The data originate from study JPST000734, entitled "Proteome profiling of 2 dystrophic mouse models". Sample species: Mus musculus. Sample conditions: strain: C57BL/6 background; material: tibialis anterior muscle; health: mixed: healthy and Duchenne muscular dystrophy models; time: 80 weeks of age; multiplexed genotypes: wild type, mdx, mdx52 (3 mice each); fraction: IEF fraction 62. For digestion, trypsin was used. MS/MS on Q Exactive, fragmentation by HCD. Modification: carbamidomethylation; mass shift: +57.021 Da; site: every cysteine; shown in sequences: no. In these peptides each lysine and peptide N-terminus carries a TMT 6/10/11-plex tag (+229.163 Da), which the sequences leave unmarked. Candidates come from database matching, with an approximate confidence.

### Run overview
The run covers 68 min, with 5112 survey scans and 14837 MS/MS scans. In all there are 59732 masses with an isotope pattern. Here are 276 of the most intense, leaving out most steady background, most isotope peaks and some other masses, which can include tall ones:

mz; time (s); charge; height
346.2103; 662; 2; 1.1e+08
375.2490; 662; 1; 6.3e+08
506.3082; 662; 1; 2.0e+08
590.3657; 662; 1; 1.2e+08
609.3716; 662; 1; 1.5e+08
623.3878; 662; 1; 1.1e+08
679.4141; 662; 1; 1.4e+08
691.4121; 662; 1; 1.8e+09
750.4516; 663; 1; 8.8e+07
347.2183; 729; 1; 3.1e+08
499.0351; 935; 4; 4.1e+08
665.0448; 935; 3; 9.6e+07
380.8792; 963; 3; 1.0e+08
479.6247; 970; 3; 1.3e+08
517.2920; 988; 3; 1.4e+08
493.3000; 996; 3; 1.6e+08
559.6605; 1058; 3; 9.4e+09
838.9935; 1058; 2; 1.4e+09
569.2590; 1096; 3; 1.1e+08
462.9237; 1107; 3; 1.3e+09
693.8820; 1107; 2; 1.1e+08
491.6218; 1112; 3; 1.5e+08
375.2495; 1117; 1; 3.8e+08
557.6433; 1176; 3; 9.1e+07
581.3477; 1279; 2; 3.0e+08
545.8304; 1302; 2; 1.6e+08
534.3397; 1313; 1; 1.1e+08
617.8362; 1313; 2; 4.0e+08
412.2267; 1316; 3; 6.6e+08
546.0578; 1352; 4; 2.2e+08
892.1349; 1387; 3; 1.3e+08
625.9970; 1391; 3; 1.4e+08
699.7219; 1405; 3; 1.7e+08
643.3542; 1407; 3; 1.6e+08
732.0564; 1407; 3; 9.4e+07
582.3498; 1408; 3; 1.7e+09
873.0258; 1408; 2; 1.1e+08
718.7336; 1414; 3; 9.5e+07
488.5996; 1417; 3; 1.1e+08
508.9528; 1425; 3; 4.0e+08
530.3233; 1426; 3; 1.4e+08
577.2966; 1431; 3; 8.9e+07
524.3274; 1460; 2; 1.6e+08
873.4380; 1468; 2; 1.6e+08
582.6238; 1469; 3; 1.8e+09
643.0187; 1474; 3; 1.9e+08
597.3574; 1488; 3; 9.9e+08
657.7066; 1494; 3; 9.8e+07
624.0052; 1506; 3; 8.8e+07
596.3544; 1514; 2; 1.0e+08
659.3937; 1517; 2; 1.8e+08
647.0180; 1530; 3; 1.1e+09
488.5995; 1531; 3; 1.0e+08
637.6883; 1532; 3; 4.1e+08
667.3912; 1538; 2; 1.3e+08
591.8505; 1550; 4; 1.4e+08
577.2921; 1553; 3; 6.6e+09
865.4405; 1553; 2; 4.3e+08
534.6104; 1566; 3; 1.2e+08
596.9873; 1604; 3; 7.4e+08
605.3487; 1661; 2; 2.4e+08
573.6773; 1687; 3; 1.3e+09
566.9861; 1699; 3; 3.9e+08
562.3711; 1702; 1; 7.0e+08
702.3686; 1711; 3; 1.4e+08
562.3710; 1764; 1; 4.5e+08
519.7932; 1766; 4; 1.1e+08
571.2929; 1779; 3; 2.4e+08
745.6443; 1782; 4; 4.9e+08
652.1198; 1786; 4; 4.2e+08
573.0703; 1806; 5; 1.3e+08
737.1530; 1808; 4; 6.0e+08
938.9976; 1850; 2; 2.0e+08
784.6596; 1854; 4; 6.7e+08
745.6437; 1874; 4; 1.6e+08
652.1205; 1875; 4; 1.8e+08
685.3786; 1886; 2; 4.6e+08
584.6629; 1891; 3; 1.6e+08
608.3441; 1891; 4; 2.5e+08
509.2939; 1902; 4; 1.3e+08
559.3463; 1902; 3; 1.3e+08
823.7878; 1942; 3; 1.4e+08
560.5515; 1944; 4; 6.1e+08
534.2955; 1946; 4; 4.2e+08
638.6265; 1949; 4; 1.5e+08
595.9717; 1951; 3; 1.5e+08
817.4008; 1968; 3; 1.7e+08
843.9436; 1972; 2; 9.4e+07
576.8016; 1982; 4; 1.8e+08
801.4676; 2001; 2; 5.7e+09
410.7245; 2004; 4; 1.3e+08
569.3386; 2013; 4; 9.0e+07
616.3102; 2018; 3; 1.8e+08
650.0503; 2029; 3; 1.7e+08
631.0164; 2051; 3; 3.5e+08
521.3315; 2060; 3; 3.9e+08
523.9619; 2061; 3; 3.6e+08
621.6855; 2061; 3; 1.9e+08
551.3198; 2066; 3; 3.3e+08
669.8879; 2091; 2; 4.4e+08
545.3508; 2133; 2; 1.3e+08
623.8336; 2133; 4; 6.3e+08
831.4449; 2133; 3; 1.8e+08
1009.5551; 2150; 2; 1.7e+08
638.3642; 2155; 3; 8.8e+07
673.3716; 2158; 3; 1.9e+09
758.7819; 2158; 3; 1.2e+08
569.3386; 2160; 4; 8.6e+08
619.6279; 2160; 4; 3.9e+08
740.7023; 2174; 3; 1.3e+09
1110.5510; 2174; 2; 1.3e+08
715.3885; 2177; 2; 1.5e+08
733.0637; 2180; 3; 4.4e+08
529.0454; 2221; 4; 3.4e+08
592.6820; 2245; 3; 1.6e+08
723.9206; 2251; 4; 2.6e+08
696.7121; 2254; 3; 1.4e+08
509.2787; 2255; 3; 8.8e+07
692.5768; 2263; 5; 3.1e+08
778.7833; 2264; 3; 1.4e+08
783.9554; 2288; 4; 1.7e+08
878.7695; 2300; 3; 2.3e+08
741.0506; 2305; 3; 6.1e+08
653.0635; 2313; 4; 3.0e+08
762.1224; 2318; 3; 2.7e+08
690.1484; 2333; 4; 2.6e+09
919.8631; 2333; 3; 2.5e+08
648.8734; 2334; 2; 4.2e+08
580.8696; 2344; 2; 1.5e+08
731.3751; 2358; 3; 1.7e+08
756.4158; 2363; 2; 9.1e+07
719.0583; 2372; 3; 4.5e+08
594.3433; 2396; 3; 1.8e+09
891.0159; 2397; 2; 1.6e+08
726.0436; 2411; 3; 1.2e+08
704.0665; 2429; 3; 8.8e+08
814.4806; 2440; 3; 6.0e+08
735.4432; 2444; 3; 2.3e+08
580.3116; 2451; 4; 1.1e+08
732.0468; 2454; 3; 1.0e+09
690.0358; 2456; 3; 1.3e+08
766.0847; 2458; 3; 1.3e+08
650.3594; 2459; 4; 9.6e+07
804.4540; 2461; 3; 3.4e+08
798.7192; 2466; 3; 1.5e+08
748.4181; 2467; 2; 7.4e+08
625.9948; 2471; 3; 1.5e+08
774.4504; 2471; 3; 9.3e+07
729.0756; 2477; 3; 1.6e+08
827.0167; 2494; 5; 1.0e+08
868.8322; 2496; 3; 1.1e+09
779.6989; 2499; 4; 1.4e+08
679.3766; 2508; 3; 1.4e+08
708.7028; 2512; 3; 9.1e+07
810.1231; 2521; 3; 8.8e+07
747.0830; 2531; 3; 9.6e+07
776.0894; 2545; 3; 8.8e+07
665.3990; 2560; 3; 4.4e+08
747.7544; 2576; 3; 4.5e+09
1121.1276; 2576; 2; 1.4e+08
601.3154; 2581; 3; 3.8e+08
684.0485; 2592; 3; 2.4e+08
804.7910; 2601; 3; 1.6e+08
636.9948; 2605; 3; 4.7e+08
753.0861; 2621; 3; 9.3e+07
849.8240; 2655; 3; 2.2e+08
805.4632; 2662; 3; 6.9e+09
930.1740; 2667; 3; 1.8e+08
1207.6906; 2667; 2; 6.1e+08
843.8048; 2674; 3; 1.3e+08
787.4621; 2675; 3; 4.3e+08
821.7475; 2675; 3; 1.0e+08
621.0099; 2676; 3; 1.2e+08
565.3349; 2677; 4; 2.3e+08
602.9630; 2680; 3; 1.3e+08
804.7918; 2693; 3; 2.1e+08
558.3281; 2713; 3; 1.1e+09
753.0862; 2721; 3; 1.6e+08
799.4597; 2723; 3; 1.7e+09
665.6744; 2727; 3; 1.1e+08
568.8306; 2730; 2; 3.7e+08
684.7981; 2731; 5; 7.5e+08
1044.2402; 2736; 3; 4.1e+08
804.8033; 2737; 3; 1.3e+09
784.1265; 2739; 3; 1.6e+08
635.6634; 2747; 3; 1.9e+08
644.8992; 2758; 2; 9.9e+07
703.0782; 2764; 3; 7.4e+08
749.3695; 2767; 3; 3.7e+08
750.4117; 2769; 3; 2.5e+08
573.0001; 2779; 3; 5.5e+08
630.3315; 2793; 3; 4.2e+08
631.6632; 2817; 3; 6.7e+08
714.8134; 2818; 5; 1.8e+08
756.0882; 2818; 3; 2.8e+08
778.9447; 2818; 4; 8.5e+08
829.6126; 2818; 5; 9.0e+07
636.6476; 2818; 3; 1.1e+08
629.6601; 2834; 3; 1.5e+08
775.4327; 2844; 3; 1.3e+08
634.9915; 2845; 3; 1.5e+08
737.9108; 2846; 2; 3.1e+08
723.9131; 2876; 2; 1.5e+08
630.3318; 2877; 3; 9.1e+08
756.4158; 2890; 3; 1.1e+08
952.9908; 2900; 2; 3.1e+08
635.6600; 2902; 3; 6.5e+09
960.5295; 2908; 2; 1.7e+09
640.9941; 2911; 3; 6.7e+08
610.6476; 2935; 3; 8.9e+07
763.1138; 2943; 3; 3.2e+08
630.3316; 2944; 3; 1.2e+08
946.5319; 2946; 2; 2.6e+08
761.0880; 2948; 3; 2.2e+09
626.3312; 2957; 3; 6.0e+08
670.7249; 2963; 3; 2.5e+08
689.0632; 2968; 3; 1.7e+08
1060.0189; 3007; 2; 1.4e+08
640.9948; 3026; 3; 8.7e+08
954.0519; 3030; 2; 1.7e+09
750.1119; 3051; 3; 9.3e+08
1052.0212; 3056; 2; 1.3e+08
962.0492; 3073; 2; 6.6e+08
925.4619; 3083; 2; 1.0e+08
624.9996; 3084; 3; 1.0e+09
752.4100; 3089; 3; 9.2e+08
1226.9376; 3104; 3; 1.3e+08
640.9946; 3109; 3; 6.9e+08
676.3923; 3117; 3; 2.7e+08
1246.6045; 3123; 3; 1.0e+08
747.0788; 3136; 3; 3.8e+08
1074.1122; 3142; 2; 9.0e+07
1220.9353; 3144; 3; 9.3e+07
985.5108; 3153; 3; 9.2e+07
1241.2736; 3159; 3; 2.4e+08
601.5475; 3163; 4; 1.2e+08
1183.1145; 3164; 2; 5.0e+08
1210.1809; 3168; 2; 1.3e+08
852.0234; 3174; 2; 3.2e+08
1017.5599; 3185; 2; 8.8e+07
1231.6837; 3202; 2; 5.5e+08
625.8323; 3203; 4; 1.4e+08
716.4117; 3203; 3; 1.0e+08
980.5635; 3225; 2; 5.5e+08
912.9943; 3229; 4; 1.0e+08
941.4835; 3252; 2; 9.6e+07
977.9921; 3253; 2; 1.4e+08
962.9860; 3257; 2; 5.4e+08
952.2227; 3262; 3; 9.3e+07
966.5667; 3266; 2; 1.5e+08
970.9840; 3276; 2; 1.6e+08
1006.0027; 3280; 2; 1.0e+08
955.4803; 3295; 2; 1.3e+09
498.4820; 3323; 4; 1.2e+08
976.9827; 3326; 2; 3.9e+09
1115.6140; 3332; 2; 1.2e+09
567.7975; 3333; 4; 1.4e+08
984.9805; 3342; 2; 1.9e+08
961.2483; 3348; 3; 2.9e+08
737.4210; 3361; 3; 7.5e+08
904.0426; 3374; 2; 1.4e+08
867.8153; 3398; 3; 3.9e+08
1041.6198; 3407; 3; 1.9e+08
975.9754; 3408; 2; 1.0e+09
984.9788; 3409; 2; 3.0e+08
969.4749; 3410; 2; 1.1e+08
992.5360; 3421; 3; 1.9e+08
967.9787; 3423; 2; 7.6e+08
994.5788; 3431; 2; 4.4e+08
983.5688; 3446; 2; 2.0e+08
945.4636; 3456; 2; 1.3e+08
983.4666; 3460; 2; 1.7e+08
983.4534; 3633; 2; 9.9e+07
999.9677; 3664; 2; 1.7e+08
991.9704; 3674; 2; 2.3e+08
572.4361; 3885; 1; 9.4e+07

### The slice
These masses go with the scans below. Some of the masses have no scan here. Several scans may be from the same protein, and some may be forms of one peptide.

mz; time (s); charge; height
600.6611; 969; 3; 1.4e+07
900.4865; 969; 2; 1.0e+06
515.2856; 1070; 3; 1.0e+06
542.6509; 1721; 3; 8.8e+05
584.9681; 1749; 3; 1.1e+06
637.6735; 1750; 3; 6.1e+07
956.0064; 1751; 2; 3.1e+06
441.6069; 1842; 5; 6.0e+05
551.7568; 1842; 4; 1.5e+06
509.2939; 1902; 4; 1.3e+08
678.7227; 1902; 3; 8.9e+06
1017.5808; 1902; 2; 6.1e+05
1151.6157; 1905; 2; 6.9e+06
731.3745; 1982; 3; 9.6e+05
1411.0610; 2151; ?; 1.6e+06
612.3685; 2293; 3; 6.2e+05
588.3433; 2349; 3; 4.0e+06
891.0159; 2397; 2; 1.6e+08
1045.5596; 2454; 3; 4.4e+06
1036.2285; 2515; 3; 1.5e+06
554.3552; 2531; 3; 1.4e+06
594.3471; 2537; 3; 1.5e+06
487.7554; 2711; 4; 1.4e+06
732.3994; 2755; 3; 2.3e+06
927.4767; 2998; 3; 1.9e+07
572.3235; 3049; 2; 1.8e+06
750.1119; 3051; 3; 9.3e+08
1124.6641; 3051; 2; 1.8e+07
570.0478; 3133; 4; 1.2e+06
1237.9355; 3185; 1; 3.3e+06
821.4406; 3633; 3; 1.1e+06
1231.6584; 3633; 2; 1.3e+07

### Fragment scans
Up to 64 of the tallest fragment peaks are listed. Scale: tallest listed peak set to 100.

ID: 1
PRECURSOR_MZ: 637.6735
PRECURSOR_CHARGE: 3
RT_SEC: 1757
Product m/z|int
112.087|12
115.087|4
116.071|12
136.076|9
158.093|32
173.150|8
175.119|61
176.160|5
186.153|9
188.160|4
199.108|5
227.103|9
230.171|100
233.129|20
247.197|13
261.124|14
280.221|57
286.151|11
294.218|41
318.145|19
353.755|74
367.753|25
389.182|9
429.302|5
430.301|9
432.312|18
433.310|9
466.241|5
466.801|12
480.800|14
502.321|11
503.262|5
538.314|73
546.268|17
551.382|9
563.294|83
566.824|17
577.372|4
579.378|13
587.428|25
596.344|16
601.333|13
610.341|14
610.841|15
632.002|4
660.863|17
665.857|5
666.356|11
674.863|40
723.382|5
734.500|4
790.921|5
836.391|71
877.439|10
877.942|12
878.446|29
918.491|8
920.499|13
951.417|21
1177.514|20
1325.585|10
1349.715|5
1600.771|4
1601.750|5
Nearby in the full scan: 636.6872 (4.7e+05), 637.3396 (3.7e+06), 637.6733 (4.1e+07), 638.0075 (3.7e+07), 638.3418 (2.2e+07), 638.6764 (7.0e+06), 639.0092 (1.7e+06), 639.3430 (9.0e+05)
Interpreted peaks: 112.087 [imm R-17]; 136.076 [imm Y]; 158.093 [y_1-17]; 175.119 [y_1]; 199.108 [int PE-28]; 227.103 [int PE]; 230.171 [tag ion]; 233.129 [int PY-28]; 261.124 [int PY]; 286.151 [y_3-17]; 294.218 [b_1^2+]; 318.145 [int PYG]; 367.753 [b_2^2+]; 389.182 [int PYGA]; 466.241 [y_4]; 480.800 [b_4^2+]; 538.314 [b_5^2+]; 546.268 [y_5-17]; 563.294 [y_5]; 566.824 [b_6^2+]; 587.428 [b_1]; 601.333 [b_7-18^2+]; 610.341 [b_7^2+]; 610.841 [b_7^2+ iso1]; 632.002 [prec-17^3+]; 665.857 [b_8-18^2+]; 674.863 [b_8^2+]; 723.382 [b_9^2+]; 734.500 [b_2]; 836.391 [y_8]; 951.417 [y_9]; 1177.514 [y_11]
Suggested sequence: KFPEDGSEPYGAR, probability 0.99
From: Fructose-1,6-bisphosphatase isozyme 2 (Fbp2, P70695)

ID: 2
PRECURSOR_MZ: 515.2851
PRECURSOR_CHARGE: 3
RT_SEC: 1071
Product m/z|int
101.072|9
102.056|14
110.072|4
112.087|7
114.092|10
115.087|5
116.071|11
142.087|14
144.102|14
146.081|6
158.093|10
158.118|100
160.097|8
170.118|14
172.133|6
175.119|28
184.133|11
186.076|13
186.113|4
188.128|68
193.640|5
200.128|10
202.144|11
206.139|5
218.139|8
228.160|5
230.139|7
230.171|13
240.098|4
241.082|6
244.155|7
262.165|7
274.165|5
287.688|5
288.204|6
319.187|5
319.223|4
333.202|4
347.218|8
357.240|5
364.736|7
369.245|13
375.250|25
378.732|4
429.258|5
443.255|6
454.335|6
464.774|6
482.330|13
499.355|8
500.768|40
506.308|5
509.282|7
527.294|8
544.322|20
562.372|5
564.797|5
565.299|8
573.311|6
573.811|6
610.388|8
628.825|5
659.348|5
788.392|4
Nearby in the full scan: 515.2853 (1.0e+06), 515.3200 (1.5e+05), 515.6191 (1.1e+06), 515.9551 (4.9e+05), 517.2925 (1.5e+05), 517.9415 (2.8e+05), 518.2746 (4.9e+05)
Interpreted peaks: 101.072 [imm Q]; 102.056 [imm E]; 112.087 [imm R-17]; 158.093 [y_1-17]; 175.119 [y_1]; 193.640 [b_1^2+]; 230.171 [tag ion]; 288.204 [y_2]; 378.732 [b_4^2+]; 443.255 [b_5^2+]; 482.330 [b_2-17]; 499.355 [b_2]; 500.768 [b_6^2+]; 509.282 [prec-18^3+]; 527.294 [y_4-17]; 544.322 [y_4]; 564.797 [b_7^2+]; 610.388 [b_3-17]; 628.825 [b_8^2+]; 659.348 [y_5]; 788.392 [y_6]
Suggested sequence: RLQEEDQQLR, probability 0.99
From: Growth factor receptor-bound protein 10 (Grb10, Q60760)

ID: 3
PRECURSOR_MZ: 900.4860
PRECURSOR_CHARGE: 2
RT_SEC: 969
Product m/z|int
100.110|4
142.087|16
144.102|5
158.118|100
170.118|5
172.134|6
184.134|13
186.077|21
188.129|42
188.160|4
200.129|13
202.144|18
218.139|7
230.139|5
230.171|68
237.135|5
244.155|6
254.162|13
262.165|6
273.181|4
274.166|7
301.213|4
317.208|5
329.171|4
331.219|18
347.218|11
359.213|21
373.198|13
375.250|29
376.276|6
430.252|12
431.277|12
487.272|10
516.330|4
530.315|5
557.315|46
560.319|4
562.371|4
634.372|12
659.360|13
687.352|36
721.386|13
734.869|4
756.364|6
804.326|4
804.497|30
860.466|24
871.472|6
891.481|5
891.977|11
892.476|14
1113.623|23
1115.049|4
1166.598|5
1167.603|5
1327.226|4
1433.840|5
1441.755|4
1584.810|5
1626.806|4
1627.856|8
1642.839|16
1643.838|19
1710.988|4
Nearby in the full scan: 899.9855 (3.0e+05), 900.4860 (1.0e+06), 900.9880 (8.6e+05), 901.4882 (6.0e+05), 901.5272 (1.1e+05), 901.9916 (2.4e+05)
Interpreted peaks: 230.171 [tag ion]; 331.219 [a_1]; 359.213 [b_1]; 376.276 [y_1]; 430.252 [b_2]; 487.272 [b_3]; 530.315 [y_3-17]; 557.315 [y_8^2+]; 634.372 [y_4]; 659.360 [a_5]; 687.352 [b_5]; 721.386 [y_12^2+]; 860.466 [y_6]; 891.481 [prec-18^2+]; 891.977 [prec-17^2+]; 892.476 [prec-17^2+ iso1]; 1113.623 [y_8]; 1166.598 [b_9]; 1167.603 [b_9 iso1]; 1441.755 [y_12]
Suggested sequence: EAGAEPRPESGNK, probability 0.98
From: Alpha-1,2-mannosyltransferase ALG9 (Alg9, Q8VDI9)

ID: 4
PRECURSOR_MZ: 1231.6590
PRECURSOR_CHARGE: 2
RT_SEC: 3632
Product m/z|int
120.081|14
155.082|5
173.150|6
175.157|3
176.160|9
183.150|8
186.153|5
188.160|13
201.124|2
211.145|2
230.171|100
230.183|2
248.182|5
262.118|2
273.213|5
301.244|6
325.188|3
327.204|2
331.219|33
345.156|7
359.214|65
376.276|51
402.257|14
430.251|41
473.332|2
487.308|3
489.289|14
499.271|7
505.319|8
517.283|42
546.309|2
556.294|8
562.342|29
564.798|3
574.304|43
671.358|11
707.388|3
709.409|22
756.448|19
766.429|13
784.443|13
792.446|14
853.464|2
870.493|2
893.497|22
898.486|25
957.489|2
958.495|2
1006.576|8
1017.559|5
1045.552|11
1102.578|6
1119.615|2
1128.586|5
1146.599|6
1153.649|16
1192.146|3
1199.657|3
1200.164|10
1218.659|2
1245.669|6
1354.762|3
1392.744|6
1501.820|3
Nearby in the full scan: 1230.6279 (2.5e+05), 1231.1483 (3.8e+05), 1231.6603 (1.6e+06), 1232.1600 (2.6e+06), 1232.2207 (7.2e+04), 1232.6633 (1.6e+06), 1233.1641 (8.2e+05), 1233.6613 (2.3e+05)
Interpreted peaks: 120.081 [imm F]; 155.082 [int GP]; 183.150 [int PI-28]; 201.124 [int TV]; 211.145 [int PI]; 230.171 [tag ion]; 262.118 [int NF]; 325.188 [int PIN]; 331.219 [a_1]; 359.214 [b_1]; 376.276 [y_1]; 402.257 [a_2]; 430.251 [b_2]; 487.308 [y_2-18]; 489.289 [a_3]; 499.271 [b_3-18]; 505.319 [y_2]; 517.283 [b_3]; 546.309 [a_4]; 556.294 [b_4-18]; 562.342 [y_3]; 574.304 [b_4]; 671.358 [b_5]; 709.409 [y_4]; 756.448 [a_6]; 766.429 [b_6-18]; 784.443 [b_6]; 792.446 [y_5-64]; 870.493 [a_7]; 893.497 [y_6-64]; 898.486 [b_7]; 957.489 [y_6]; 958.495 [y_6 iso1]; 1006.576 [y_7-64]; 1017.559 [a_8]; 1045.552 [b_8]; 1128.586 [b_9-18]; 1146.599 [b_9]; 1153.649 [y_8-64]; 1199.657 [prec-64^2+]; 1245.669 [b_10]; 1392.744 [b_11]
Suggested sequence: EASGPINFTVFLTM[Oxidation]FGEK, probability 0.99
From: Myosin regulatory light chain 11 (Myl11, P97457)

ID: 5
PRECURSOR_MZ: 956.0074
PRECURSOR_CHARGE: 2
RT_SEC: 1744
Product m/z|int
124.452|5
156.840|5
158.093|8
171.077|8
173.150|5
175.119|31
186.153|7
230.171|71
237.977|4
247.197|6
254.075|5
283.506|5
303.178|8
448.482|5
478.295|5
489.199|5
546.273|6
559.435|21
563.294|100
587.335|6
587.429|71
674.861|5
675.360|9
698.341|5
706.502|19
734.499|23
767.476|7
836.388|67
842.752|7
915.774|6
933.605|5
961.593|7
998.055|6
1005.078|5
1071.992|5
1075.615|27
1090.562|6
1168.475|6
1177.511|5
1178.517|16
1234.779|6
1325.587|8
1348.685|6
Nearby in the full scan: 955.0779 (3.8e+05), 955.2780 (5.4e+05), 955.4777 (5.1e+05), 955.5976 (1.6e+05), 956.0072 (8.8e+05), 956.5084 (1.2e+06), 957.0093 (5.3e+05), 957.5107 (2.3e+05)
Same neutral mass as scan 1, at another charge and at about the same time. Recurring here: scan 1's b_1, b_2, b_8^2+, y_1, y_5, y_8 and y_11.
Interpreted peaks: 158.093 [y_1-17]; 175.119 [y_1]; 230.171 [tag ion]; 303.178 [y_3]; 489.199 [int FPED]; 546.273 [y_5-17]; 559.435 [a_1]; 563.294 [y_5]; 587.429 [b_1]; 674.861 [b_8^2+]; 706.502 [a_2]; 734.499 [b_2]; 836.388 [y_8]; 1075.615 [b_5]; 1177.511 [y_11]
Suggested sequence: KFPEDGSEPYGAR, probability 0.99
From: Fructose-1,6-bisphosphatase isozyme 2 (Fbp2, P70695)

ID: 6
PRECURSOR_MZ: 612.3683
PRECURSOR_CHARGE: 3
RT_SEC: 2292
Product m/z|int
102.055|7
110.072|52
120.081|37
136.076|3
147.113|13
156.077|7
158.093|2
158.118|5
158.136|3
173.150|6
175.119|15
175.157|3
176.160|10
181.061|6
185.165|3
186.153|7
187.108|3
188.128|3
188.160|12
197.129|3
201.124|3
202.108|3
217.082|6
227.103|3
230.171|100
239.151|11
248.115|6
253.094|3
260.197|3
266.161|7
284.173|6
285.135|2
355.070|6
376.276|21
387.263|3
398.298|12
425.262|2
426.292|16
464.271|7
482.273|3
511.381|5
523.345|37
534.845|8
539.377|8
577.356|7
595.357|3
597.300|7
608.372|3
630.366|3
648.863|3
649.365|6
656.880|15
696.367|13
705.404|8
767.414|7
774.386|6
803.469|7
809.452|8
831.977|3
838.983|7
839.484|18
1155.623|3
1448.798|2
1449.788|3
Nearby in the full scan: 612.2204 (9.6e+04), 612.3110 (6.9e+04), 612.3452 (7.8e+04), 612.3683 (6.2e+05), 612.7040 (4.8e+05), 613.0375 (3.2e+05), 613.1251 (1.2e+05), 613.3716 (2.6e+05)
Interpreted peaks: 102.055 [imm E]; 120.081 [imm F]; 230.171 [tag ion]; 376.276 [y_1]; 398.298 [a_2]; 426.292 [b_2]; 511.381 [a_3]; 523.345 [y_2]; 534.845 [b_6^2+]; 539.377 [b_3]; 648.863 [y_7^2+]; 656.880 [b_8^2+]; 705.404 [y_8^2+]; 767.414 [y_4]
Suggested sequence: PVLGKDEDFK, probability 0.98
From: Bifunctional glutamate/proline--tRNA ligase (Eprs1, Q8CGC7)

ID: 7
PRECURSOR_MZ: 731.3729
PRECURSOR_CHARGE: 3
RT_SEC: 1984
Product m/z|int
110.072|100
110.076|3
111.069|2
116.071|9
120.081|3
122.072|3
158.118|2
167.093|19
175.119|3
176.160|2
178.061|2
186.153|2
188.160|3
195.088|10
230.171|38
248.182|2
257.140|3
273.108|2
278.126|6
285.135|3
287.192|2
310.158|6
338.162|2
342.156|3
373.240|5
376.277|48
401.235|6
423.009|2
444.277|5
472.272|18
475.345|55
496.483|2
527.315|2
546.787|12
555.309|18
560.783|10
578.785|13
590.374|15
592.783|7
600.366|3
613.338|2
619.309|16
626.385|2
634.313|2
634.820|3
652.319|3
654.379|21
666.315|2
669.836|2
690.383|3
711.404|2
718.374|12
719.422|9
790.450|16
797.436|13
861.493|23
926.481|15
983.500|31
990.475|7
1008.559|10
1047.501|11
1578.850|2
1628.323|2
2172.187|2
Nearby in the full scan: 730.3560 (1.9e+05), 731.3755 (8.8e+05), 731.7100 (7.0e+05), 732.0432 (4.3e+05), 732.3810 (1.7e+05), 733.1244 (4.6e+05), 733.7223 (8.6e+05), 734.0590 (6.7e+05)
Interpreted peaks: 110.072 [imm H]; 120.081 [imm F]; 167.093 [int GH-28]; 195.088 [int GH]; 230.171 [tag ion]; 257.140 [int HF-28]; 273.108 [int E[Methyl]E]; 285.135 [int HF]; 287.192 [b_1]; 342.156 [int GHF]; 373.240 [a_2]; 376.277 [y_1]; 401.235 [b_2]; 444.277 [a_3]; 472.272 [b_3]; 475.345 [y_2]; 555.309 [b_4-64]; 590.374 [y_3]; 592.783 [b_9^2+]; 619.309 [b_4]; 654.379 [b_5-64]; 666.315 [b_10^2+]; 690.383 [a_5]; 718.374 [b_5]; 719.422 [y_4]; 790.450 [y_5]; 797.436 [b_6-64]; 861.493 [y_6]; 926.481 [b_7-64]; 983.500 [b_8-64]; 990.475 [b_7]; 1008.559 [y_7]; 1047.501 [b_8]
Suggested sequence: GNAM[Oxidation]VE[Methyl]EGHFAAEDVK, probability 0.45 / GNAM[Oxidation]VEE[Methyl]GHFAAEDVK, probability 0.45
From: Spectrin alpha chain, non-erythrocytic 1 (Sptan1, P16546)

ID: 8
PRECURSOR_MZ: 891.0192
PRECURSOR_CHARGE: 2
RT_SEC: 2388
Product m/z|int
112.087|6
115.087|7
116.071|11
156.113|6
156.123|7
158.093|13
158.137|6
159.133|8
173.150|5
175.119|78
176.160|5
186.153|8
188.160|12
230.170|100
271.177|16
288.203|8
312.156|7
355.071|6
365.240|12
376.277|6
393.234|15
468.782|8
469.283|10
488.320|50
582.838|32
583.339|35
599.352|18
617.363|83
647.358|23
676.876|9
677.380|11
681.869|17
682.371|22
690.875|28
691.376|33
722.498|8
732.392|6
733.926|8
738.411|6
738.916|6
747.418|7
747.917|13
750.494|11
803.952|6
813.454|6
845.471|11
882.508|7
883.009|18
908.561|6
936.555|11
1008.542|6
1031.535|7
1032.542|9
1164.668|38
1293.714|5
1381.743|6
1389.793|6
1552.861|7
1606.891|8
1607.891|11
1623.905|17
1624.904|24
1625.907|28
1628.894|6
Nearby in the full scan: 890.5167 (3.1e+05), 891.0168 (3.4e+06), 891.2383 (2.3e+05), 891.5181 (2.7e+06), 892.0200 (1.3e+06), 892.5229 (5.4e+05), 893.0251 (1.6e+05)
Interpreted peaks: 112.087 [imm R-17]; 158.093 [y_1-17]; 175.119 [y_1]; 230.170 [tag ion]; 271.177 [y_2-17]; 288.203 [y_2]; 365.240 [a_1]; 393.234 [b_1]; 488.320 [y_4]; 582.838 [b_6^2+]; 583.339 [b_6^2+ iso1]; 599.352 [y_5-18]; 617.363 [y_5]; 647.358 [b_7^2+]; 681.869 [b_8-18^2+]; 682.371 [b_8-18^2+ iso1]; 690.875 [b_8^2+]; 691.376 [b_8^2+ iso1]; 722.498 [a_2]; 732.392 [y_6]; 738.411 [b_9-18^2+]; 738.916 [b_9-18^2+ iso1]; 747.418 [b_9^2+]; 750.494 [b_2]; 803.952 [b_10^2+]; 845.471 [y_7]; 882.508 [prec-17^2+]; 908.561 [a_4]; 936.555 [b_4]; 1031.535 [y_9]; 1032.542 [y_9 iso1]; 1164.668 [b_6]; 1293.714 [b_7]
Suggested sequence: YKGELDESLLR, probability 0.99
From: Myomesin-1 (Myom1, Q62234)

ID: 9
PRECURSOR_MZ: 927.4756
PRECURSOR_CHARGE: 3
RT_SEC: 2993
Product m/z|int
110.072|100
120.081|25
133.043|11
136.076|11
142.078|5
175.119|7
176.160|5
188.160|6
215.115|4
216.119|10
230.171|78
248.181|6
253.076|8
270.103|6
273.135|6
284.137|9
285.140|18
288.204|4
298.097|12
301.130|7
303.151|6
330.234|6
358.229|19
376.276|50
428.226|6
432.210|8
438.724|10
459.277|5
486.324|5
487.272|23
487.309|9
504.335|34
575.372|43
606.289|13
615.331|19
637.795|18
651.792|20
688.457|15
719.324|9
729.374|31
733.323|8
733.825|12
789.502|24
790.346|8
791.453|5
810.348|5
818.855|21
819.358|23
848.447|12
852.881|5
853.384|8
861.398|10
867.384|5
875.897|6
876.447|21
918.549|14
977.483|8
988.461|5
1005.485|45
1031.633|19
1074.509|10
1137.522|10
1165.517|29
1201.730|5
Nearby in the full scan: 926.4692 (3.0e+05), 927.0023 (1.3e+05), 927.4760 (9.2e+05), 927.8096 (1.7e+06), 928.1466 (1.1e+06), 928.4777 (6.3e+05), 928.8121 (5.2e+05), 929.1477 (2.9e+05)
Interpreted peaks: 110.072 [imm H]; 120.081 [imm F]; 133.043 [imm C(cam)]; 136.076 [imm Y]; 230.171 [tag ion]; 270.103 [int CH-28]; 273.135 [int HY-28]; 298.097 [int CH]; 301.130 [int HY]; 330.234 [a_1]; 358.229 [b_1]; 376.276 [y_1]; 459.277 [a_2]; 486.324 [y_2-18]; 487.272 [b_2]; 487.309 [y_2-17]; 504.335 [y_2]; 575.372 [y_3]; 615.331 [b_3]; 651.792 [b_8^2+]; 688.457 [y_4]; 729.374 [b_4]; 733.323 [b_9^2+]; 733.825 [b_9^2+ iso1]; 789.502 [y_5]; 790.346 [b_10^2+]; 810.348 [b_11-17^2+]; 818.855 [b_11^2+]; 819.358 [b_11^2+ iso1]; 848.447 [a_5]; 876.447 [b_5]; 918.549 [y_6]; 988.461 [b_6-17]; 1005.485 [b_6]; 1031.633 [y_7]; 1137.522 [a_7]; 1165.517 [b_7]; 1201.730 [y_9]
Suggested sequence: QEQNFECHYNGILETLAQK, probability 0.99
From: Fibronectin type III and SPRY domain-containing protein 2 (Fsd2, Q8BZ52)

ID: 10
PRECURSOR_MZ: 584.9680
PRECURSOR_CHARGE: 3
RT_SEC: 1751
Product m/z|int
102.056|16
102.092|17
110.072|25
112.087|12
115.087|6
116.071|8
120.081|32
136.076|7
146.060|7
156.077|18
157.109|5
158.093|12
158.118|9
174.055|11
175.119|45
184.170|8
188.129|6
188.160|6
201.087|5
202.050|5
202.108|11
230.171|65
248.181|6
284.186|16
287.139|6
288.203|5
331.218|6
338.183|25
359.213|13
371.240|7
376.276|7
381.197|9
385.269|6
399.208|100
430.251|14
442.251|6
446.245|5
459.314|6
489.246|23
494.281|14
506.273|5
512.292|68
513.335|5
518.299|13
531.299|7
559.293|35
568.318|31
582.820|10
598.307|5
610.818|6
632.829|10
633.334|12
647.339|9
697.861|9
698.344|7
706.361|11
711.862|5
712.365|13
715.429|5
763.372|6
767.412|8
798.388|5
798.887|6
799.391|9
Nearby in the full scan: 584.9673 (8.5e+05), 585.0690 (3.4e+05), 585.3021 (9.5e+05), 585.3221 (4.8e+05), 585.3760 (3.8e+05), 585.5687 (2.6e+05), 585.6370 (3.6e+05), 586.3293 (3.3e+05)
Interpreted peaks: 102.056 [imm E]; 112.087 [imm R-17]; 120.081 [imm F]; 157.109 [y_1-18]; 158.093 [y_1-17]; 175.119 [y_1]; 230.171 [tag ion]; 288.203 [y_2]; 331.218 [a_1]; 359.213 [b_1]; 430.251 [b_2]; 489.246 [y_3-17]; 506.273 [y_3]; 531.299 [a_3]; 559.293 [b_3]; 706.361 [b_4]; 763.372 [y_5]
Suggested sequence: EAEFQRQEW[Dioxidation]IR, probability 0.90
From: Myomesin-1 (Myom1, Q62234)

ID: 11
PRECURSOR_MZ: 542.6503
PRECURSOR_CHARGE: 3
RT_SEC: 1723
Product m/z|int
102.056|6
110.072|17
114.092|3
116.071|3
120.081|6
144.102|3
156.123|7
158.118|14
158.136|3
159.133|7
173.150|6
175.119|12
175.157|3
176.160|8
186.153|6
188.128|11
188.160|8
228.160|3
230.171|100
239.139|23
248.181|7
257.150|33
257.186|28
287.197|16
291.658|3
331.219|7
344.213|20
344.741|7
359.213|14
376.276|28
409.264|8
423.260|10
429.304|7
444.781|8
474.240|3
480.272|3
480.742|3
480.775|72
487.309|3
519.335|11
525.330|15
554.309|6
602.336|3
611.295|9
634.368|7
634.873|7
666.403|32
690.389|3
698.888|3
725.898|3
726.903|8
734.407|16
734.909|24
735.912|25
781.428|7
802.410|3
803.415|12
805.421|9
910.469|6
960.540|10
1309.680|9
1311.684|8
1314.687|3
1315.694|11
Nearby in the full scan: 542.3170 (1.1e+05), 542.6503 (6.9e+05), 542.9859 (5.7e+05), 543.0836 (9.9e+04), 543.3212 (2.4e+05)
Interpreted peaks: 102.056 [imm E]; 120.081 [imm F]; 230.171 [tag ion]; 331.219 [a_1]; 359.213 [b_1]; 376.276 [y_1]; 423.260 [b_3^2+]; 480.775 [b_4^2+]; 519.335 [y_2]; 554.309 [b_5^2+]; 602.336 [int KED]; 634.368 [y_6^2+]; 634.873 [y_6^2+ iso1]; 666.403 [y_3]; 781.428 [y_4]; 910.469 [y_5]; 960.540 [b_4]
Suggested sequence: EKEDFE[Methyl]K, probability 0.90
From: Bifunctional glutamate/proline--tRNA ligase (Eprs1, Q8CGC7)

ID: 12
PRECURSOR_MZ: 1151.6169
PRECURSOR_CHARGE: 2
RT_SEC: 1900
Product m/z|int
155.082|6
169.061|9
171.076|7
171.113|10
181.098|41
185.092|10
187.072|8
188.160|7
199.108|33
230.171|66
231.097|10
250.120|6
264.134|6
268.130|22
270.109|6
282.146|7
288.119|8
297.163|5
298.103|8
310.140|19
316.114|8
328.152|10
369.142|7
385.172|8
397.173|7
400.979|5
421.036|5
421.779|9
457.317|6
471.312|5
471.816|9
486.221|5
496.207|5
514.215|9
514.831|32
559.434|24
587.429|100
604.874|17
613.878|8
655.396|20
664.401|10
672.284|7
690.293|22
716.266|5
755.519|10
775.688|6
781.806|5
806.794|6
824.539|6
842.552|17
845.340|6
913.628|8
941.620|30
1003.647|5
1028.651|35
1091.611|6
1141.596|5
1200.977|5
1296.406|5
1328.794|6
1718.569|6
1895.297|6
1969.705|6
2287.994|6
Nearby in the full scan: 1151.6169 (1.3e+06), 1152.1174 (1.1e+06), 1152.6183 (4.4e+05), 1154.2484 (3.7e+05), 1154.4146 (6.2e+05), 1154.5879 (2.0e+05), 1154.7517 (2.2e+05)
Interpreted peaks: 230.171 [tag ion]; 288.119 [y_3-18]; 298.103 [int EGE-18]; 310.140 [int PTE-18]; 316.114 [int EGE]; 328.152 [int PTE]; 385.172 [int PTEG]; 514.215 [int PTEGE]; 559.434 [a_1]; 587.429 [b_1]; 655.396 [b_9-18^2+]; 664.401 [b_9^2+]; 672.284 [y_7-18]; 690.293 [y_7]; 755.519 [b_3]; 824.539 [b_4-18]; 842.552 [b_4]; 913.628 [a_5]; 941.620 [b_5]; 1028.651 [b_6]
Suggested sequence: KPASVSPTTPTSPTEGEAS, probability 0.90
From: Cytoplasmic dynein 1 light intermediate chain 1 (Dync1li1, Q8R1Q8)

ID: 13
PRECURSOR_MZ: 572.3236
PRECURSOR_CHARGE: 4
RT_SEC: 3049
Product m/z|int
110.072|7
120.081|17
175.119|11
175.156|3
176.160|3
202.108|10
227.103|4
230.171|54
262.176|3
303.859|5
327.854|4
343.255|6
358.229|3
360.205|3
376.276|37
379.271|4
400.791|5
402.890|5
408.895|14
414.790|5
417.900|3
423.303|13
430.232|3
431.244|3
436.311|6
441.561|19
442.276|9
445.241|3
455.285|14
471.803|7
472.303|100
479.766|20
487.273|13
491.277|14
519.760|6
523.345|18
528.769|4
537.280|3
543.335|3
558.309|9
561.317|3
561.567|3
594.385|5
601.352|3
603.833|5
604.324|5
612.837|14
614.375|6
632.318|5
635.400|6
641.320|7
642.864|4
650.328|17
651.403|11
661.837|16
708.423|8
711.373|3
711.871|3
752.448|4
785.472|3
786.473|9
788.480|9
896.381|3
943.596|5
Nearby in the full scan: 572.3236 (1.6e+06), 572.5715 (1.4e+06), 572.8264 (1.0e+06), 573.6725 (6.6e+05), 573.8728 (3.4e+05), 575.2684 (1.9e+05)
Interpreted peaks: 120.081 [imm F]; 230.171 [tag ion]; 262.176 [y_2^2+]; 343.255 [b_1]; 376.276 [y_1]; 379.271 [b_3^2+]; 414.790 [b_4^2+]; 472.303 [b_5^2+]; 523.345 [y_2]; 594.385 [y_3]; 601.352 [int KGAD]; 604.324 [b_7^2+]; 651.403 [y_4]; 661.837 [b_8^2+]; 711.373 [b_9^2+]; 711.871 [b_9^2+ iso1]; 752.448 [y_5]; 943.596 [b_5]
Suggested sequence: LKGADPEDVITGAFK with a calcium ion in place of two protons (+37.947 Da); the site is not settled, probability 0.90
From: Myosin regulatory light chain 11 (Myl11, P97457)

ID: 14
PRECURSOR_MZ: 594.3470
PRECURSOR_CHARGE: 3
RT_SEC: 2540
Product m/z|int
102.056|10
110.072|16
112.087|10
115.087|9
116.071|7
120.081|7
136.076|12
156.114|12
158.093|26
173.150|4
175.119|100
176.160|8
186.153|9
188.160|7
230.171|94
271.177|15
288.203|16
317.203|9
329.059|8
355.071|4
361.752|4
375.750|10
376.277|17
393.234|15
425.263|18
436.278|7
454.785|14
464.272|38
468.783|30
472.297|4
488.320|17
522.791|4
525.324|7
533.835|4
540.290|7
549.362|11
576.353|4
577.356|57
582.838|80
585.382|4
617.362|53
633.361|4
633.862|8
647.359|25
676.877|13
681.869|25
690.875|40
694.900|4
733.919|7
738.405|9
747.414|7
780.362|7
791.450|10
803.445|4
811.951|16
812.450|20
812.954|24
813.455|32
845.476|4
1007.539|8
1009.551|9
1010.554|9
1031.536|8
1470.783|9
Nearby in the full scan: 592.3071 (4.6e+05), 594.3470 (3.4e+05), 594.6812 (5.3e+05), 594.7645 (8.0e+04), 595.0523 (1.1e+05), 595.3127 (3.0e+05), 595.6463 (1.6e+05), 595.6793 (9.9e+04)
The same neutral mass as scan 8, in a different charge state, but 3 min later. The peaks in common include scan 8's b_8^2+, b_9^2+, y_1, y_2, y_4, y_5, y_7 and y_9.
Interpreted peaks: 102.056 [imm E]; 112.087 [imm R-17]; 136.076 [imm Y]; 158.093 [y_1-17]; 175.119 [y_1]; 230.171 [tag ion]; 271.177 [y_2-17]; 288.203 [y_2]; 375.750 [b_2^2+]; 393.234 [b_1]; 468.783 [b_4^2+]; 488.320 [y_4]; 525.324 [b_5^2+]; 582.838 [b_6^2+]; 617.362 [y_5]; 647.359 [b_7^2+]; 681.869 [b_8-18^2+]; 690.875 [b_8^2+]; 694.900 [y_10^2+]; 738.405 [b_9-18^2+]; 747.414 [b_9^2+]; 845.476 [y_7]; 1031.536 [y_9]
Suggested sequence: YKGELDESLLR, probability 0.99
From: Myomesin-1 (Myom1, Q62234)

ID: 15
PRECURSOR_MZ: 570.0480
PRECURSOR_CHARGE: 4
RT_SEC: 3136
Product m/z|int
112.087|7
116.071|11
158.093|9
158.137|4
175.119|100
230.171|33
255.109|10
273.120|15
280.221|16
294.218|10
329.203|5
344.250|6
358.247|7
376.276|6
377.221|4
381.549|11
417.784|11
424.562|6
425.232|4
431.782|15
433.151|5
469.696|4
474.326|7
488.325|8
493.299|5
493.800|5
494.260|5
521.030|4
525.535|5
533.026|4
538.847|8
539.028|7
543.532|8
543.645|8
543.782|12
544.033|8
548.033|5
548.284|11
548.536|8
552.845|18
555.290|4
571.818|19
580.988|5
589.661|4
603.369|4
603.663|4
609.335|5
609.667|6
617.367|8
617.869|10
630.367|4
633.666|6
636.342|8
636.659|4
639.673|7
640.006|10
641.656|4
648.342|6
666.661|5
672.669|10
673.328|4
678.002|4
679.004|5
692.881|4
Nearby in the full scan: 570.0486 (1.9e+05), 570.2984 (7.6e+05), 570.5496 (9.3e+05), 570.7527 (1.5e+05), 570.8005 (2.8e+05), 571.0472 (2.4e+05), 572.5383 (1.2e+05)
Interpreted peaks: 112.087 [imm R-17]; 158.093 [y_1-17]; 175.119 [y_1]; 230.171 [tag ion]; 273.120 [y_2-17]; 294.218 [b_1^2+]; 358.247 [b_2^2+]; 431.782 [b_3^2+]; 433.151 [y_3-17]; 488.325 [b_4^2+]; 571.818 [b_5^2+]; 636.342 [b_6^2+]; 692.881 [b_7^2+]
Suggested sequence: KQFLEELLTTQCDR, carrying a calcium ion in place of two protons (+37.947 Da) at an undetermined site, probability 0.90
From: Myosin regulatory light chain 11 (Myl11, P97457)

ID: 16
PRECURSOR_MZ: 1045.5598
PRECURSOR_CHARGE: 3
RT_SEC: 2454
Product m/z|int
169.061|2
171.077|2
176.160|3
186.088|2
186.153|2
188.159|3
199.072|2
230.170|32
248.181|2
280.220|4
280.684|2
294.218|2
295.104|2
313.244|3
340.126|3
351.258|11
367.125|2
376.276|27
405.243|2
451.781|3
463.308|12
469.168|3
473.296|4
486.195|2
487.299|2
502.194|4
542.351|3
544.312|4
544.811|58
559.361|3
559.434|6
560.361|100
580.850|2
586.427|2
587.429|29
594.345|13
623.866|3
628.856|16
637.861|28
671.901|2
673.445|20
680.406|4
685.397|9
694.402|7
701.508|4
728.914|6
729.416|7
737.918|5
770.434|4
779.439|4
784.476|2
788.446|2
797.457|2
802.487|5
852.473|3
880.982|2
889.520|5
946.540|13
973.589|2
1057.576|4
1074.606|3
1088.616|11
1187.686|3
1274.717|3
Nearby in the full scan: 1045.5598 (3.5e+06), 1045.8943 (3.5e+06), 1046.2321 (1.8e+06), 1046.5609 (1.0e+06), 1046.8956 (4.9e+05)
Interpreted peaks: 186.088 [int QG]; 230.170 [tag ion]; 280.684 [y_3^2+]; 294.218 [b_1^2+]; 376.276 [y_1]; 451.781 [b_3^2+]; 463.308 [y_2]; 487.299 [b_4^2+]; 502.194 [int PW[Dioxidation]AD]; 542.351 [y_3-18]; 544.811 [b_5^2+]; 559.434 [a_1]; 560.361 [y_3]; 587.429 [b_1]; 594.345 [b_6^2+]; 628.856 [b_7-18^2+]; 637.861 [b_7^2+]; 673.445 [y_4]; 685.397 [b_8-18^2+]; 694.402 [b_8^2+]; 728.914 [b_9-18^2+]; 729.416 [b_9-18^2+ iso1]; 737.918 [b_9^2+]; 779.439 [b_10-18^2+]; 784.476 [y_5-18]; 788.446 [b_10^2+]; 802.487 [y_5]; 852.473 [b_11^2+]; 880.982 [b_12^2+]; 889.520 [y_6]; 946.540 [y_7]; 973.589 [b_4]; 1057.576 [y_8-17]; 1074.606 [y_8]; 1088.616 [b_5]; 1187.686 [b_6]; 1274.717 [b_7]
Suggested sequence: KPW[Dioxidation]ADVSLSTQGGNEQGSELPSK, probability 0.85
From: Transforming, acidic coiled-coil containing protein 2 (Tacc2, E9Q8T1)

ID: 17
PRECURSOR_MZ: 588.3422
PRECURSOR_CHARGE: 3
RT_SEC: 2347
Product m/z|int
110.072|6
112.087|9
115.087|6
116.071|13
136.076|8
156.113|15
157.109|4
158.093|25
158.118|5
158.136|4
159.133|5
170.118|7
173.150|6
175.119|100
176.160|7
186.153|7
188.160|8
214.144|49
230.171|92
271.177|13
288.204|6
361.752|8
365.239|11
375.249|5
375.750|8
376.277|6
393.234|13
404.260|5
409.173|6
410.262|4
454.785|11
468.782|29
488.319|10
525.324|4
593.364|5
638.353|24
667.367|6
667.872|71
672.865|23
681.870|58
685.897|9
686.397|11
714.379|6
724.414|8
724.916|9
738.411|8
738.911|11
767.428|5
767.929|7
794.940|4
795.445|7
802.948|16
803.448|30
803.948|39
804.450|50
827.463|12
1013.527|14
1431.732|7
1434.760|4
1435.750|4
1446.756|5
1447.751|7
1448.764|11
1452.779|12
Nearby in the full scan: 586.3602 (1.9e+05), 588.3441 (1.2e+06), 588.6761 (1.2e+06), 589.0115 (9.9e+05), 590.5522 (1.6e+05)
Against scan 14, the neutral mass is about 18.01 Da lighter. The peaks in common include that scan's b_1, b_2^2+, b_4^2+, b_5^2+, y_1, y_2 and y_4. Shifted by that mass, divided by the ion's charge: that scan's b_7^2+ to 638.353, b_8^2+ to 681.870, b_9^2+ to 738.411, y_7 to 827.463, y_9 to 1013.527.
Interpreted peaks: 112.087 [imm R-17]; 136.076 [imm Y]; 157.109 [y_1-18]; 158.093 [y_1-17]; 175.119 [y_1]; 230.171 [tag ion]; 271.177 [y_2-17]; 288.204 [y_2]; 365.239 [a_1]; 375.750 [b_2^2+]; 393.234 [b_1]; 404.260 [b_3^2+]; 468.782 [b_4^2+]; 488.319 [y_4]; 525.324 [b_5^2+]; 638.353 [b_7^2+]; 672.865 [b_8-18^2+]; 681.870 [b_8^2+]; 685.897 [y_10^2+]; 686.397 [y_10^2+ iso1]; 714.379 [y_6]; 738.411 [b_9^2+]; 738.911 [b_9^2+ iso1]; 827.463 [y_7]; 1013.527 [y_9]
Suggested sequence: YKGELD[Dehydrated]ESLLR, probability 0.80 / YKGELDE[Dehydrated]SLLR, probability 0.10
From: Myomesin-1 (Myom1, Q62234)

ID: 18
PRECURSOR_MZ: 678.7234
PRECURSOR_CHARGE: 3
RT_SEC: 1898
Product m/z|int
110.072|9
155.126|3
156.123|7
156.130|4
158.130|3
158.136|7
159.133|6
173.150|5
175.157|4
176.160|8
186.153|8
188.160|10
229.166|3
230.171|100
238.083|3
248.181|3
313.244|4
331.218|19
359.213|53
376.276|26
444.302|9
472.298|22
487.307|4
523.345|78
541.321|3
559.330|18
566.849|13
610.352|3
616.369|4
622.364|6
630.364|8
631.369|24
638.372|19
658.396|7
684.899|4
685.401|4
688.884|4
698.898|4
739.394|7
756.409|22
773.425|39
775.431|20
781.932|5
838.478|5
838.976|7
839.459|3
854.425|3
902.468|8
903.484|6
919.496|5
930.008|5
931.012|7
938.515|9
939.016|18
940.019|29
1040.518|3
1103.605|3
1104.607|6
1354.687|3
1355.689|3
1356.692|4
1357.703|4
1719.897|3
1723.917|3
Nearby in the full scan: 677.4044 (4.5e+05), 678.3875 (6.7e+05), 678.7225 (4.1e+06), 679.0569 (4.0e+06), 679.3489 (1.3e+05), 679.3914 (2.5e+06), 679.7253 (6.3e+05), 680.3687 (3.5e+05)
Interpreted peaks: 110.072 [imm H]; 230.171 [tag ion]; 331.218 [a_1]; 359.213 [b_1]; 376.276 [y_1]; 444.302 [a_2]; 472.298 [b_2]; 487.307 [int EK]; 523.345 [y_2]; 541.321 [b_3-18]; 559.330 [b_3]; 566.849 [y_5^2+]; 610.352 [int KHD]; 622.364 [y_6-18^2+]; 630.364 [b_7^2+]; 631.369 [y_6^2+]; 638.372 [y_3]; 658.396 [b_4]; 688.884 [y_7^2+]; 698.898 [b_8^2+]; 739.394 [int DEKH]; 756.409 [b_9^2+]; 773.425 [b_5]; 775.431 [y_4]; 781.932 [y_9^2+]; 838.478 [y_10^2+]; 838.976 [y_10^2+ iso1]; 902.468 [b_6]
Suggested sequence: EISVDEKHDFK, probability 0.99
From: Myomesin-1 (Myom1, Q62234)

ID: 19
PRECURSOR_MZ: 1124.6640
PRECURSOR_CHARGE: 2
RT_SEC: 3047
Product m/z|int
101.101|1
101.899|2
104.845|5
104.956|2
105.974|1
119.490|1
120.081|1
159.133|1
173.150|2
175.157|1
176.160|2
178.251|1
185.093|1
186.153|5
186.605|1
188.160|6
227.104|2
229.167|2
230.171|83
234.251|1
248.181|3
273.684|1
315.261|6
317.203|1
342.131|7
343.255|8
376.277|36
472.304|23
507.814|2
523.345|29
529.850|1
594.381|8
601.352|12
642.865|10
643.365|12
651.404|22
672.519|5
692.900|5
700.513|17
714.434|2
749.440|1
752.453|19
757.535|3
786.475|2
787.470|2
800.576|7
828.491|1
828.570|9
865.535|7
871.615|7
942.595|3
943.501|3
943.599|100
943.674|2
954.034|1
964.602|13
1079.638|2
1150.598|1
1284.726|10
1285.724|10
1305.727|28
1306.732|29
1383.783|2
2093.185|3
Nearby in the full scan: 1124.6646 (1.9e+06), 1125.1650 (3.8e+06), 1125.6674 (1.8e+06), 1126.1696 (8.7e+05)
Relative to scan 13, the neutral mass is about 37.95 Da lighter. Recurring here: that scan's b_1, b_5, y_1, y_2, y_3, y_4 and y_5. Shifted by that mass, divided by the ion's charge: that scan's b_8^2+ to 642.865.
Interpreted peaks: 120.081 [imm F]; 227.104 [int PE]; 230.171 [tag ion]; 315.261 [a_1]; 342.131 [int DPE]; 343.255 [b_1]; 376.277 [y_1]; 523.345 [y_2]; 594.381 [y_3]; 601.352 [int KGAD]; 642.865 [b_8^2+]; 643.365 [b_8^2+ iso1]; 651.404 [y_4]; 672.519 [a_2]; 700.513 [b_2]; 752.453 [y_5]; 757.535 [b_3]; 800.576 [a_4]; 828.570 [b_4]; 865.535 [y_6]; 943.599 [b_5]; 964.602 [y_7]; 1079.638 [y_8]; 1284.726 [b_8]; 1285.724 [b_8 iso1]; 1305.727 [y_10]; 1306.732 [y_10 iso1]; 1383.783 [b_9]
Suggested sequence: LKGADPEDVITGAFK, probability 0.99
From: Myosin regulatory light chain 11 (Myl11, P97457)

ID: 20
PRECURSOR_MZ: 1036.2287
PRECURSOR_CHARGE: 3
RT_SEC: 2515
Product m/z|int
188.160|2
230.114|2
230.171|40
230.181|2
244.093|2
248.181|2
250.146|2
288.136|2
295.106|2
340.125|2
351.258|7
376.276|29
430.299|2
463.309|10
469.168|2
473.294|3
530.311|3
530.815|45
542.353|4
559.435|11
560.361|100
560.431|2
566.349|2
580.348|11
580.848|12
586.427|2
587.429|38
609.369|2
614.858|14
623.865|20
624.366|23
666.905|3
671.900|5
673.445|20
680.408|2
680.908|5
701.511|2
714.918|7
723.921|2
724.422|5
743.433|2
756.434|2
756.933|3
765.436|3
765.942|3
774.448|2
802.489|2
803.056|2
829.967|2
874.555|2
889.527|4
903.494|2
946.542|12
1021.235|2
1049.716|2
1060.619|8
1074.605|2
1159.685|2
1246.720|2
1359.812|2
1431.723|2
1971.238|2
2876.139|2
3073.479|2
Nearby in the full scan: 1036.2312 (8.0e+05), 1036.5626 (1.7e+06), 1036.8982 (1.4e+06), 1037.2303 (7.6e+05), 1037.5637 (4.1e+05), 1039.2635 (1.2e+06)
Compared with scan 16, this peptide measures about 27.99 Da lighter. Recurring here: that scan's y_1, y_2, y_3, y_4, y_5, y_6, y_7 and y_8. Moved by the same mass, divided by the ion's charge: scan 16's b_5 to 1060.619, b_5^2+ to 530.815, b_6 to 1159.685, b_6^2+ to 580.348, b_7 to 1246.720.
Interpreted peaks: 230.114 [int TQ]; 230.171 [tag ion]; 244.093 [int NE]; 288.136 [int PW[Trp->Kynurenin]]; 376.276 [y_1]; 463.309 [y_2]; 530.815 [b_5^2+]; 542.353 [y_3-18]; 559.435 [a_1]; 560.361 [y_3]; 580.348 [b_6^2+]; 580.848 [b_6^2+ iso1]; 587.429 [b_1]; 614.858 [b_7-18^2+]; 623.865 [b_7^2+]; 624.366 [b_7^2+ iso1]; 671.900 [b_8-17^2+]; 673.445 [y_4]; 680.408 [b_8^2+]; 714.918 [b_9-18^2+]; 723.921 [b_9^2+]; 765.436 [b_10-18^2+]; 765.942 [b_10-18^2+ iso1]; 774.448 [b_10^2+]; 802.489 [y_5]; 829.967 [b_11-17^2+]; 874.555 [b_3]; 889.527 [y_6]; 946.542 [y_7]; 1060.619 [b_5]; 1074.605 [y_8]; 1159.685 [b_6]; 1246.720 [b_7]; 1359.812 [b_8]; 1431.723 [y_12]
Suggested sequence: KPW[Trp->Kynurenin]ADVSLSTQGGNEQGSELPSK, probability 0.90
From: Transforming, acidic coiled-coil containing protein 2 (Tacc2, E9Q8T1)

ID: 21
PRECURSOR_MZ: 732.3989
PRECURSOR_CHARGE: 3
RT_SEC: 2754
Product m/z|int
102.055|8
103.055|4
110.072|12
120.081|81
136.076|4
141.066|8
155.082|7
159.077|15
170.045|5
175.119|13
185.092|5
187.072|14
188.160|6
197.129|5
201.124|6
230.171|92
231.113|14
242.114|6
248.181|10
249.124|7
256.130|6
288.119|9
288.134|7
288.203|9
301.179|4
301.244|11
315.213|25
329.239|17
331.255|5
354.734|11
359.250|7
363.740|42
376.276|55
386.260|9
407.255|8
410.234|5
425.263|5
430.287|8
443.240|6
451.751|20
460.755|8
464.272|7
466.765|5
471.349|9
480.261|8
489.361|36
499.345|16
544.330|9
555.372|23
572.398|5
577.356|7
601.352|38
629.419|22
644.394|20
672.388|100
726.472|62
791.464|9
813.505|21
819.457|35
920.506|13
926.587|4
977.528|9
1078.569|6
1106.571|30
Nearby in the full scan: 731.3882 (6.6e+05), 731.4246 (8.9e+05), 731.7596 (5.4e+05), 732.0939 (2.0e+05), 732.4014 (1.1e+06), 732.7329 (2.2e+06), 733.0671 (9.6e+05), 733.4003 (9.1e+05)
Interpreted peaks: 102.055 [imm E]; 120.081 [imm F]; 230.171 [tag ion]; 242.114 [int SPG]; 288.119 [int TGE]; 301.244 [a_1]; 329.239 [b_1]; 430.287 [b_2]; 480.261 [y_7-17^2+]; 544.330 [b_3]; 601.352 [b_4]; 644.394 [a_5]; 672.388 [b_5]; 791.464 [a_6]; 819.457 [b_6]; 920.506 [b_7]; 977.528 [b_8]; 1078.569 [a_9]; 1106.571 [b_9]
Suggested sequence: VTNGAFTGEISPGMIKD, probability 0.99
From: Triosephosphate isomerase (Tpi1, P17751)

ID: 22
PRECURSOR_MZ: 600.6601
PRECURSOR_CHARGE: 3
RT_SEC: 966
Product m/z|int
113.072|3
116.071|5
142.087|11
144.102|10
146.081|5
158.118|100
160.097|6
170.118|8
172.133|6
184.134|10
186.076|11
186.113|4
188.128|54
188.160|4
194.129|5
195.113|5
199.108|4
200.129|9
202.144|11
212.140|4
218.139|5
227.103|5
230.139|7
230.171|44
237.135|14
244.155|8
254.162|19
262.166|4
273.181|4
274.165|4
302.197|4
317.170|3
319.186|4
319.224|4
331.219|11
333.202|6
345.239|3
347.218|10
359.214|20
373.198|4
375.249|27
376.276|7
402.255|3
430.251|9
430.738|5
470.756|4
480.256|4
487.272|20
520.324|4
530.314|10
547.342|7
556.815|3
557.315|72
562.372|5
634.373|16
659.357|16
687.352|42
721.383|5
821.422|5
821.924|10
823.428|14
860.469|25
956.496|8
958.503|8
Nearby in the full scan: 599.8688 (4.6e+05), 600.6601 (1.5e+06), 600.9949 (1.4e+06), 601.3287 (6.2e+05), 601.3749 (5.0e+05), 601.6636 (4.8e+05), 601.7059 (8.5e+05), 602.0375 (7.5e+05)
The same neutral mass as scan 3, at another charge and at about the same time. Recurring here: scan 3's b_2, b_3, b_5, y_1, y_4, y_6, y_8^2+ and y_12^2+.
Interpreted peaks: 230.171 [tag ion]; 331.219 [a_1]; 359.214 [b_1]; 376.276 [y_1]; 402.255 [a_2]; 430.251 [b_2]; 430.738 [y_6^2+]; 470.756 [b_7^2+]; 480.256 [int EPRP]; 487.272 [b_3]; 530.314 [y_3-17]; 547.342 [y_3]; 557.315 [y_8^2+]; 634.373 [y_4]; 659.357 [a_5]; 687.352 [b_5]; 721.383 [y_12^2+]; 860.469 [y_6]
Suggested sequence: EAGAEPRPESGNK, probability 0.99
From: Alpha-1,2-mannosyltransferase ALG9 (Alg9, Q8VDI9)

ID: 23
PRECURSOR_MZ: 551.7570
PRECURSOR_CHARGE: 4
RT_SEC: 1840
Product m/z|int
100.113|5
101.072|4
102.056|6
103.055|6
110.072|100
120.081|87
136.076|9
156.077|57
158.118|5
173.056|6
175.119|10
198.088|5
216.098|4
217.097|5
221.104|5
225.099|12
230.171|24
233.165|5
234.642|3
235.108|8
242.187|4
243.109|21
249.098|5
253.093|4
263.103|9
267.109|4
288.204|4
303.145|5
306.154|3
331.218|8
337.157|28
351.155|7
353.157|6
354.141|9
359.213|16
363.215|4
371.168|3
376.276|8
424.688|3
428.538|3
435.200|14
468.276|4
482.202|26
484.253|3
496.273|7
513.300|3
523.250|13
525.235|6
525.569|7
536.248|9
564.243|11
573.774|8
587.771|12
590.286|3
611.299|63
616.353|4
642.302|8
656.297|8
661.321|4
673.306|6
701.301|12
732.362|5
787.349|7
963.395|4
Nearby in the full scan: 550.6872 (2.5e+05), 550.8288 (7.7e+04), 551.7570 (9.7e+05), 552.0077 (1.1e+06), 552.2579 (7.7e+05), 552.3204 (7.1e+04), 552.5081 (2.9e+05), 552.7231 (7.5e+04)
Interpreted peaks: 101.072 [imm Q]; 102.056 [imm E]; 110.072 [imm H]; 120.081 [imm F]; 136.076 [imm Y]; 156.077 [y_1]; 198.088 [int QS-18]; 216.098 [int QS]; 225.099 [y_2-18]; 230.171 [tag ion]; 235.108 [int FD-28]; 243.109 [y_2]; 249.098 [int EH-18]; 253.093 [int HD]; 263.103 [int FD]; 267.109 [int EH]; 306.154 [b_3^2+]; 331.218 [a_1]; 353.157 [y_3-18]; 354.141 [y_3-17]; 359.213 [b_1]; 371.168 [y_3]; 435.200 [int DYR]; 468.276 [a_2]; 484.253 [y_4]; 496.273 [b_2]; 523.250 [b_6^2+]; 525.235 [b_10^3+]; 525.569 [b_10^3+ iso1]; 564.243 [int YRDE]; 587.771 [b_7^2+]; 611.299 [b_3]; 656.297 [b_8^2+]; 787.349 [b_10^2+]
Suggested sequence: EHDYRDEHFDFIQSH, probability 0.99
From: Cytoplasmic dynein 1 light intermediate chain 1 (Dync1li1, Q8R1Q8)

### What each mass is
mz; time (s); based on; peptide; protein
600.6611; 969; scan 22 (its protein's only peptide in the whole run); EAGAEPRPESGNK; Alg9 (rests on one peptide)
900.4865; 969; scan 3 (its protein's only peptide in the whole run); EAGAEPRPESGNK; Alg9 (rests on one peptide)
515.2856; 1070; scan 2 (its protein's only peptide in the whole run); RLQEEDQQLR; Grb10 (rests on one peptide)
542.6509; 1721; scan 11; EKEDFE[Methyl]K; Eprs1
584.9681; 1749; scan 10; EAEFQRQEW[Dioxidation]IR; Myom1
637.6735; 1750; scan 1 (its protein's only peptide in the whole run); KFPEDGSEPYGAR; Fbp2 (rests on one peptide)
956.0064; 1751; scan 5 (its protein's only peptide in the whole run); KFPEDGSEPYGAR; Fbp2 (rests on one peptide)
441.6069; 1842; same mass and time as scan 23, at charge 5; EHDYRDEHFDFIQSH; Dync1li1
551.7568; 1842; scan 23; EHDYRDEHFDFIQSH; Dync1li1
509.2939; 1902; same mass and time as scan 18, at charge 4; EISVDEKHDFK; Myom1
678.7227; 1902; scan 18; EISVDEKHDFK; Myom1
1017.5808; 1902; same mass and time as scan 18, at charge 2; EISVDEKHDFK; Myom1
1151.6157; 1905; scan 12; KPASVSPTTPTSPTEGEAS; Dync1li1
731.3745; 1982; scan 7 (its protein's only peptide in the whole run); GNAM[Oxidation]VE[Methyl]EGHFAAEDVK (site uncertain); Sptan1 (rests on one peptide)
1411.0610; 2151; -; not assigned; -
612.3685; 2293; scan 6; PVLGKDEDFK; Eprs1
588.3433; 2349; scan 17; YKGELD[Dehydrated]ESLLR (site uncertain); Myom1
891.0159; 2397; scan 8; YKGELDESLLR; Myom1
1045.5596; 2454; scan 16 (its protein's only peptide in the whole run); KPW[Dioxidation]ADVSLSTQGGNEQGSELPSK; Tacc2 (rests on one peptide)
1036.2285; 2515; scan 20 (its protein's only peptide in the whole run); KPW[Trp->Kynurenin]ADVSLSTQGGNEQGSELPSK; Tacc2 (rests on one peptide)
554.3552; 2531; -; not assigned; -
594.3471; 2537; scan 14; YKGELDESLLR; Myom1
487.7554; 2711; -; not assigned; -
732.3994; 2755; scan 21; VTNGAFTGEISPGMIKD; Tpi1
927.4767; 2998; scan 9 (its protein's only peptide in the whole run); QEQNFECHYNGILETLAQK; Fsd2 (rests on one peptide)
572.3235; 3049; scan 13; LKGADPEDVITGAFK + a calcium ion in place of two protons (+37.947 Da) (site open); Myl11
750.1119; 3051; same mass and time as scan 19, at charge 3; LKGADPEDVITGAFK; Myl11
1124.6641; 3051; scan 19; LKGADPEDVITGAFK; Myl11
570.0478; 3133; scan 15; KQFLEELLTTQCDR and a calcium ion in place of two protons (+37.947 Da), position not fixed by the fragments; Myl11
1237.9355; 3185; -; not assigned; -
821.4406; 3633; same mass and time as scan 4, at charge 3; EASGPINFTVFLTM[Oxidation]FGEK; Myl11
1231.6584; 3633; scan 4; EASGPINFTVFLTM[Oxidation]FGEK; Myl11

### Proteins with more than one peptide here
- Scans 4, 13, 15 and 19: 3 peptides of Myosin regulatory light chain 11 (Myl11, P97457). These scans cover residues 73-105 and 117-130 of its 169 residues.
- Scans 6 and 11: 2 peptides of Bifunctional glutamate/proline--tRNA ligase (Eprs1, Q8CGC7). These scans cover residues 244-250 and 633-642 of its 1512 residues.
- Scans 8, 10, 14, 17 and 18: 3 peptides of Myomesin-1 (Myom1, Q62234). These scans cover residues 353-363, 1326-1336 and 1379-1389 of its 1667 residues.
- Scans 12 and 23: 2 peptides of Cytoplasmic dynein 1 light intermediate chain 1 (Dync1li1, Q8R1Q8). These scans cover residues 256-270 and 505-523 of its 523 residues.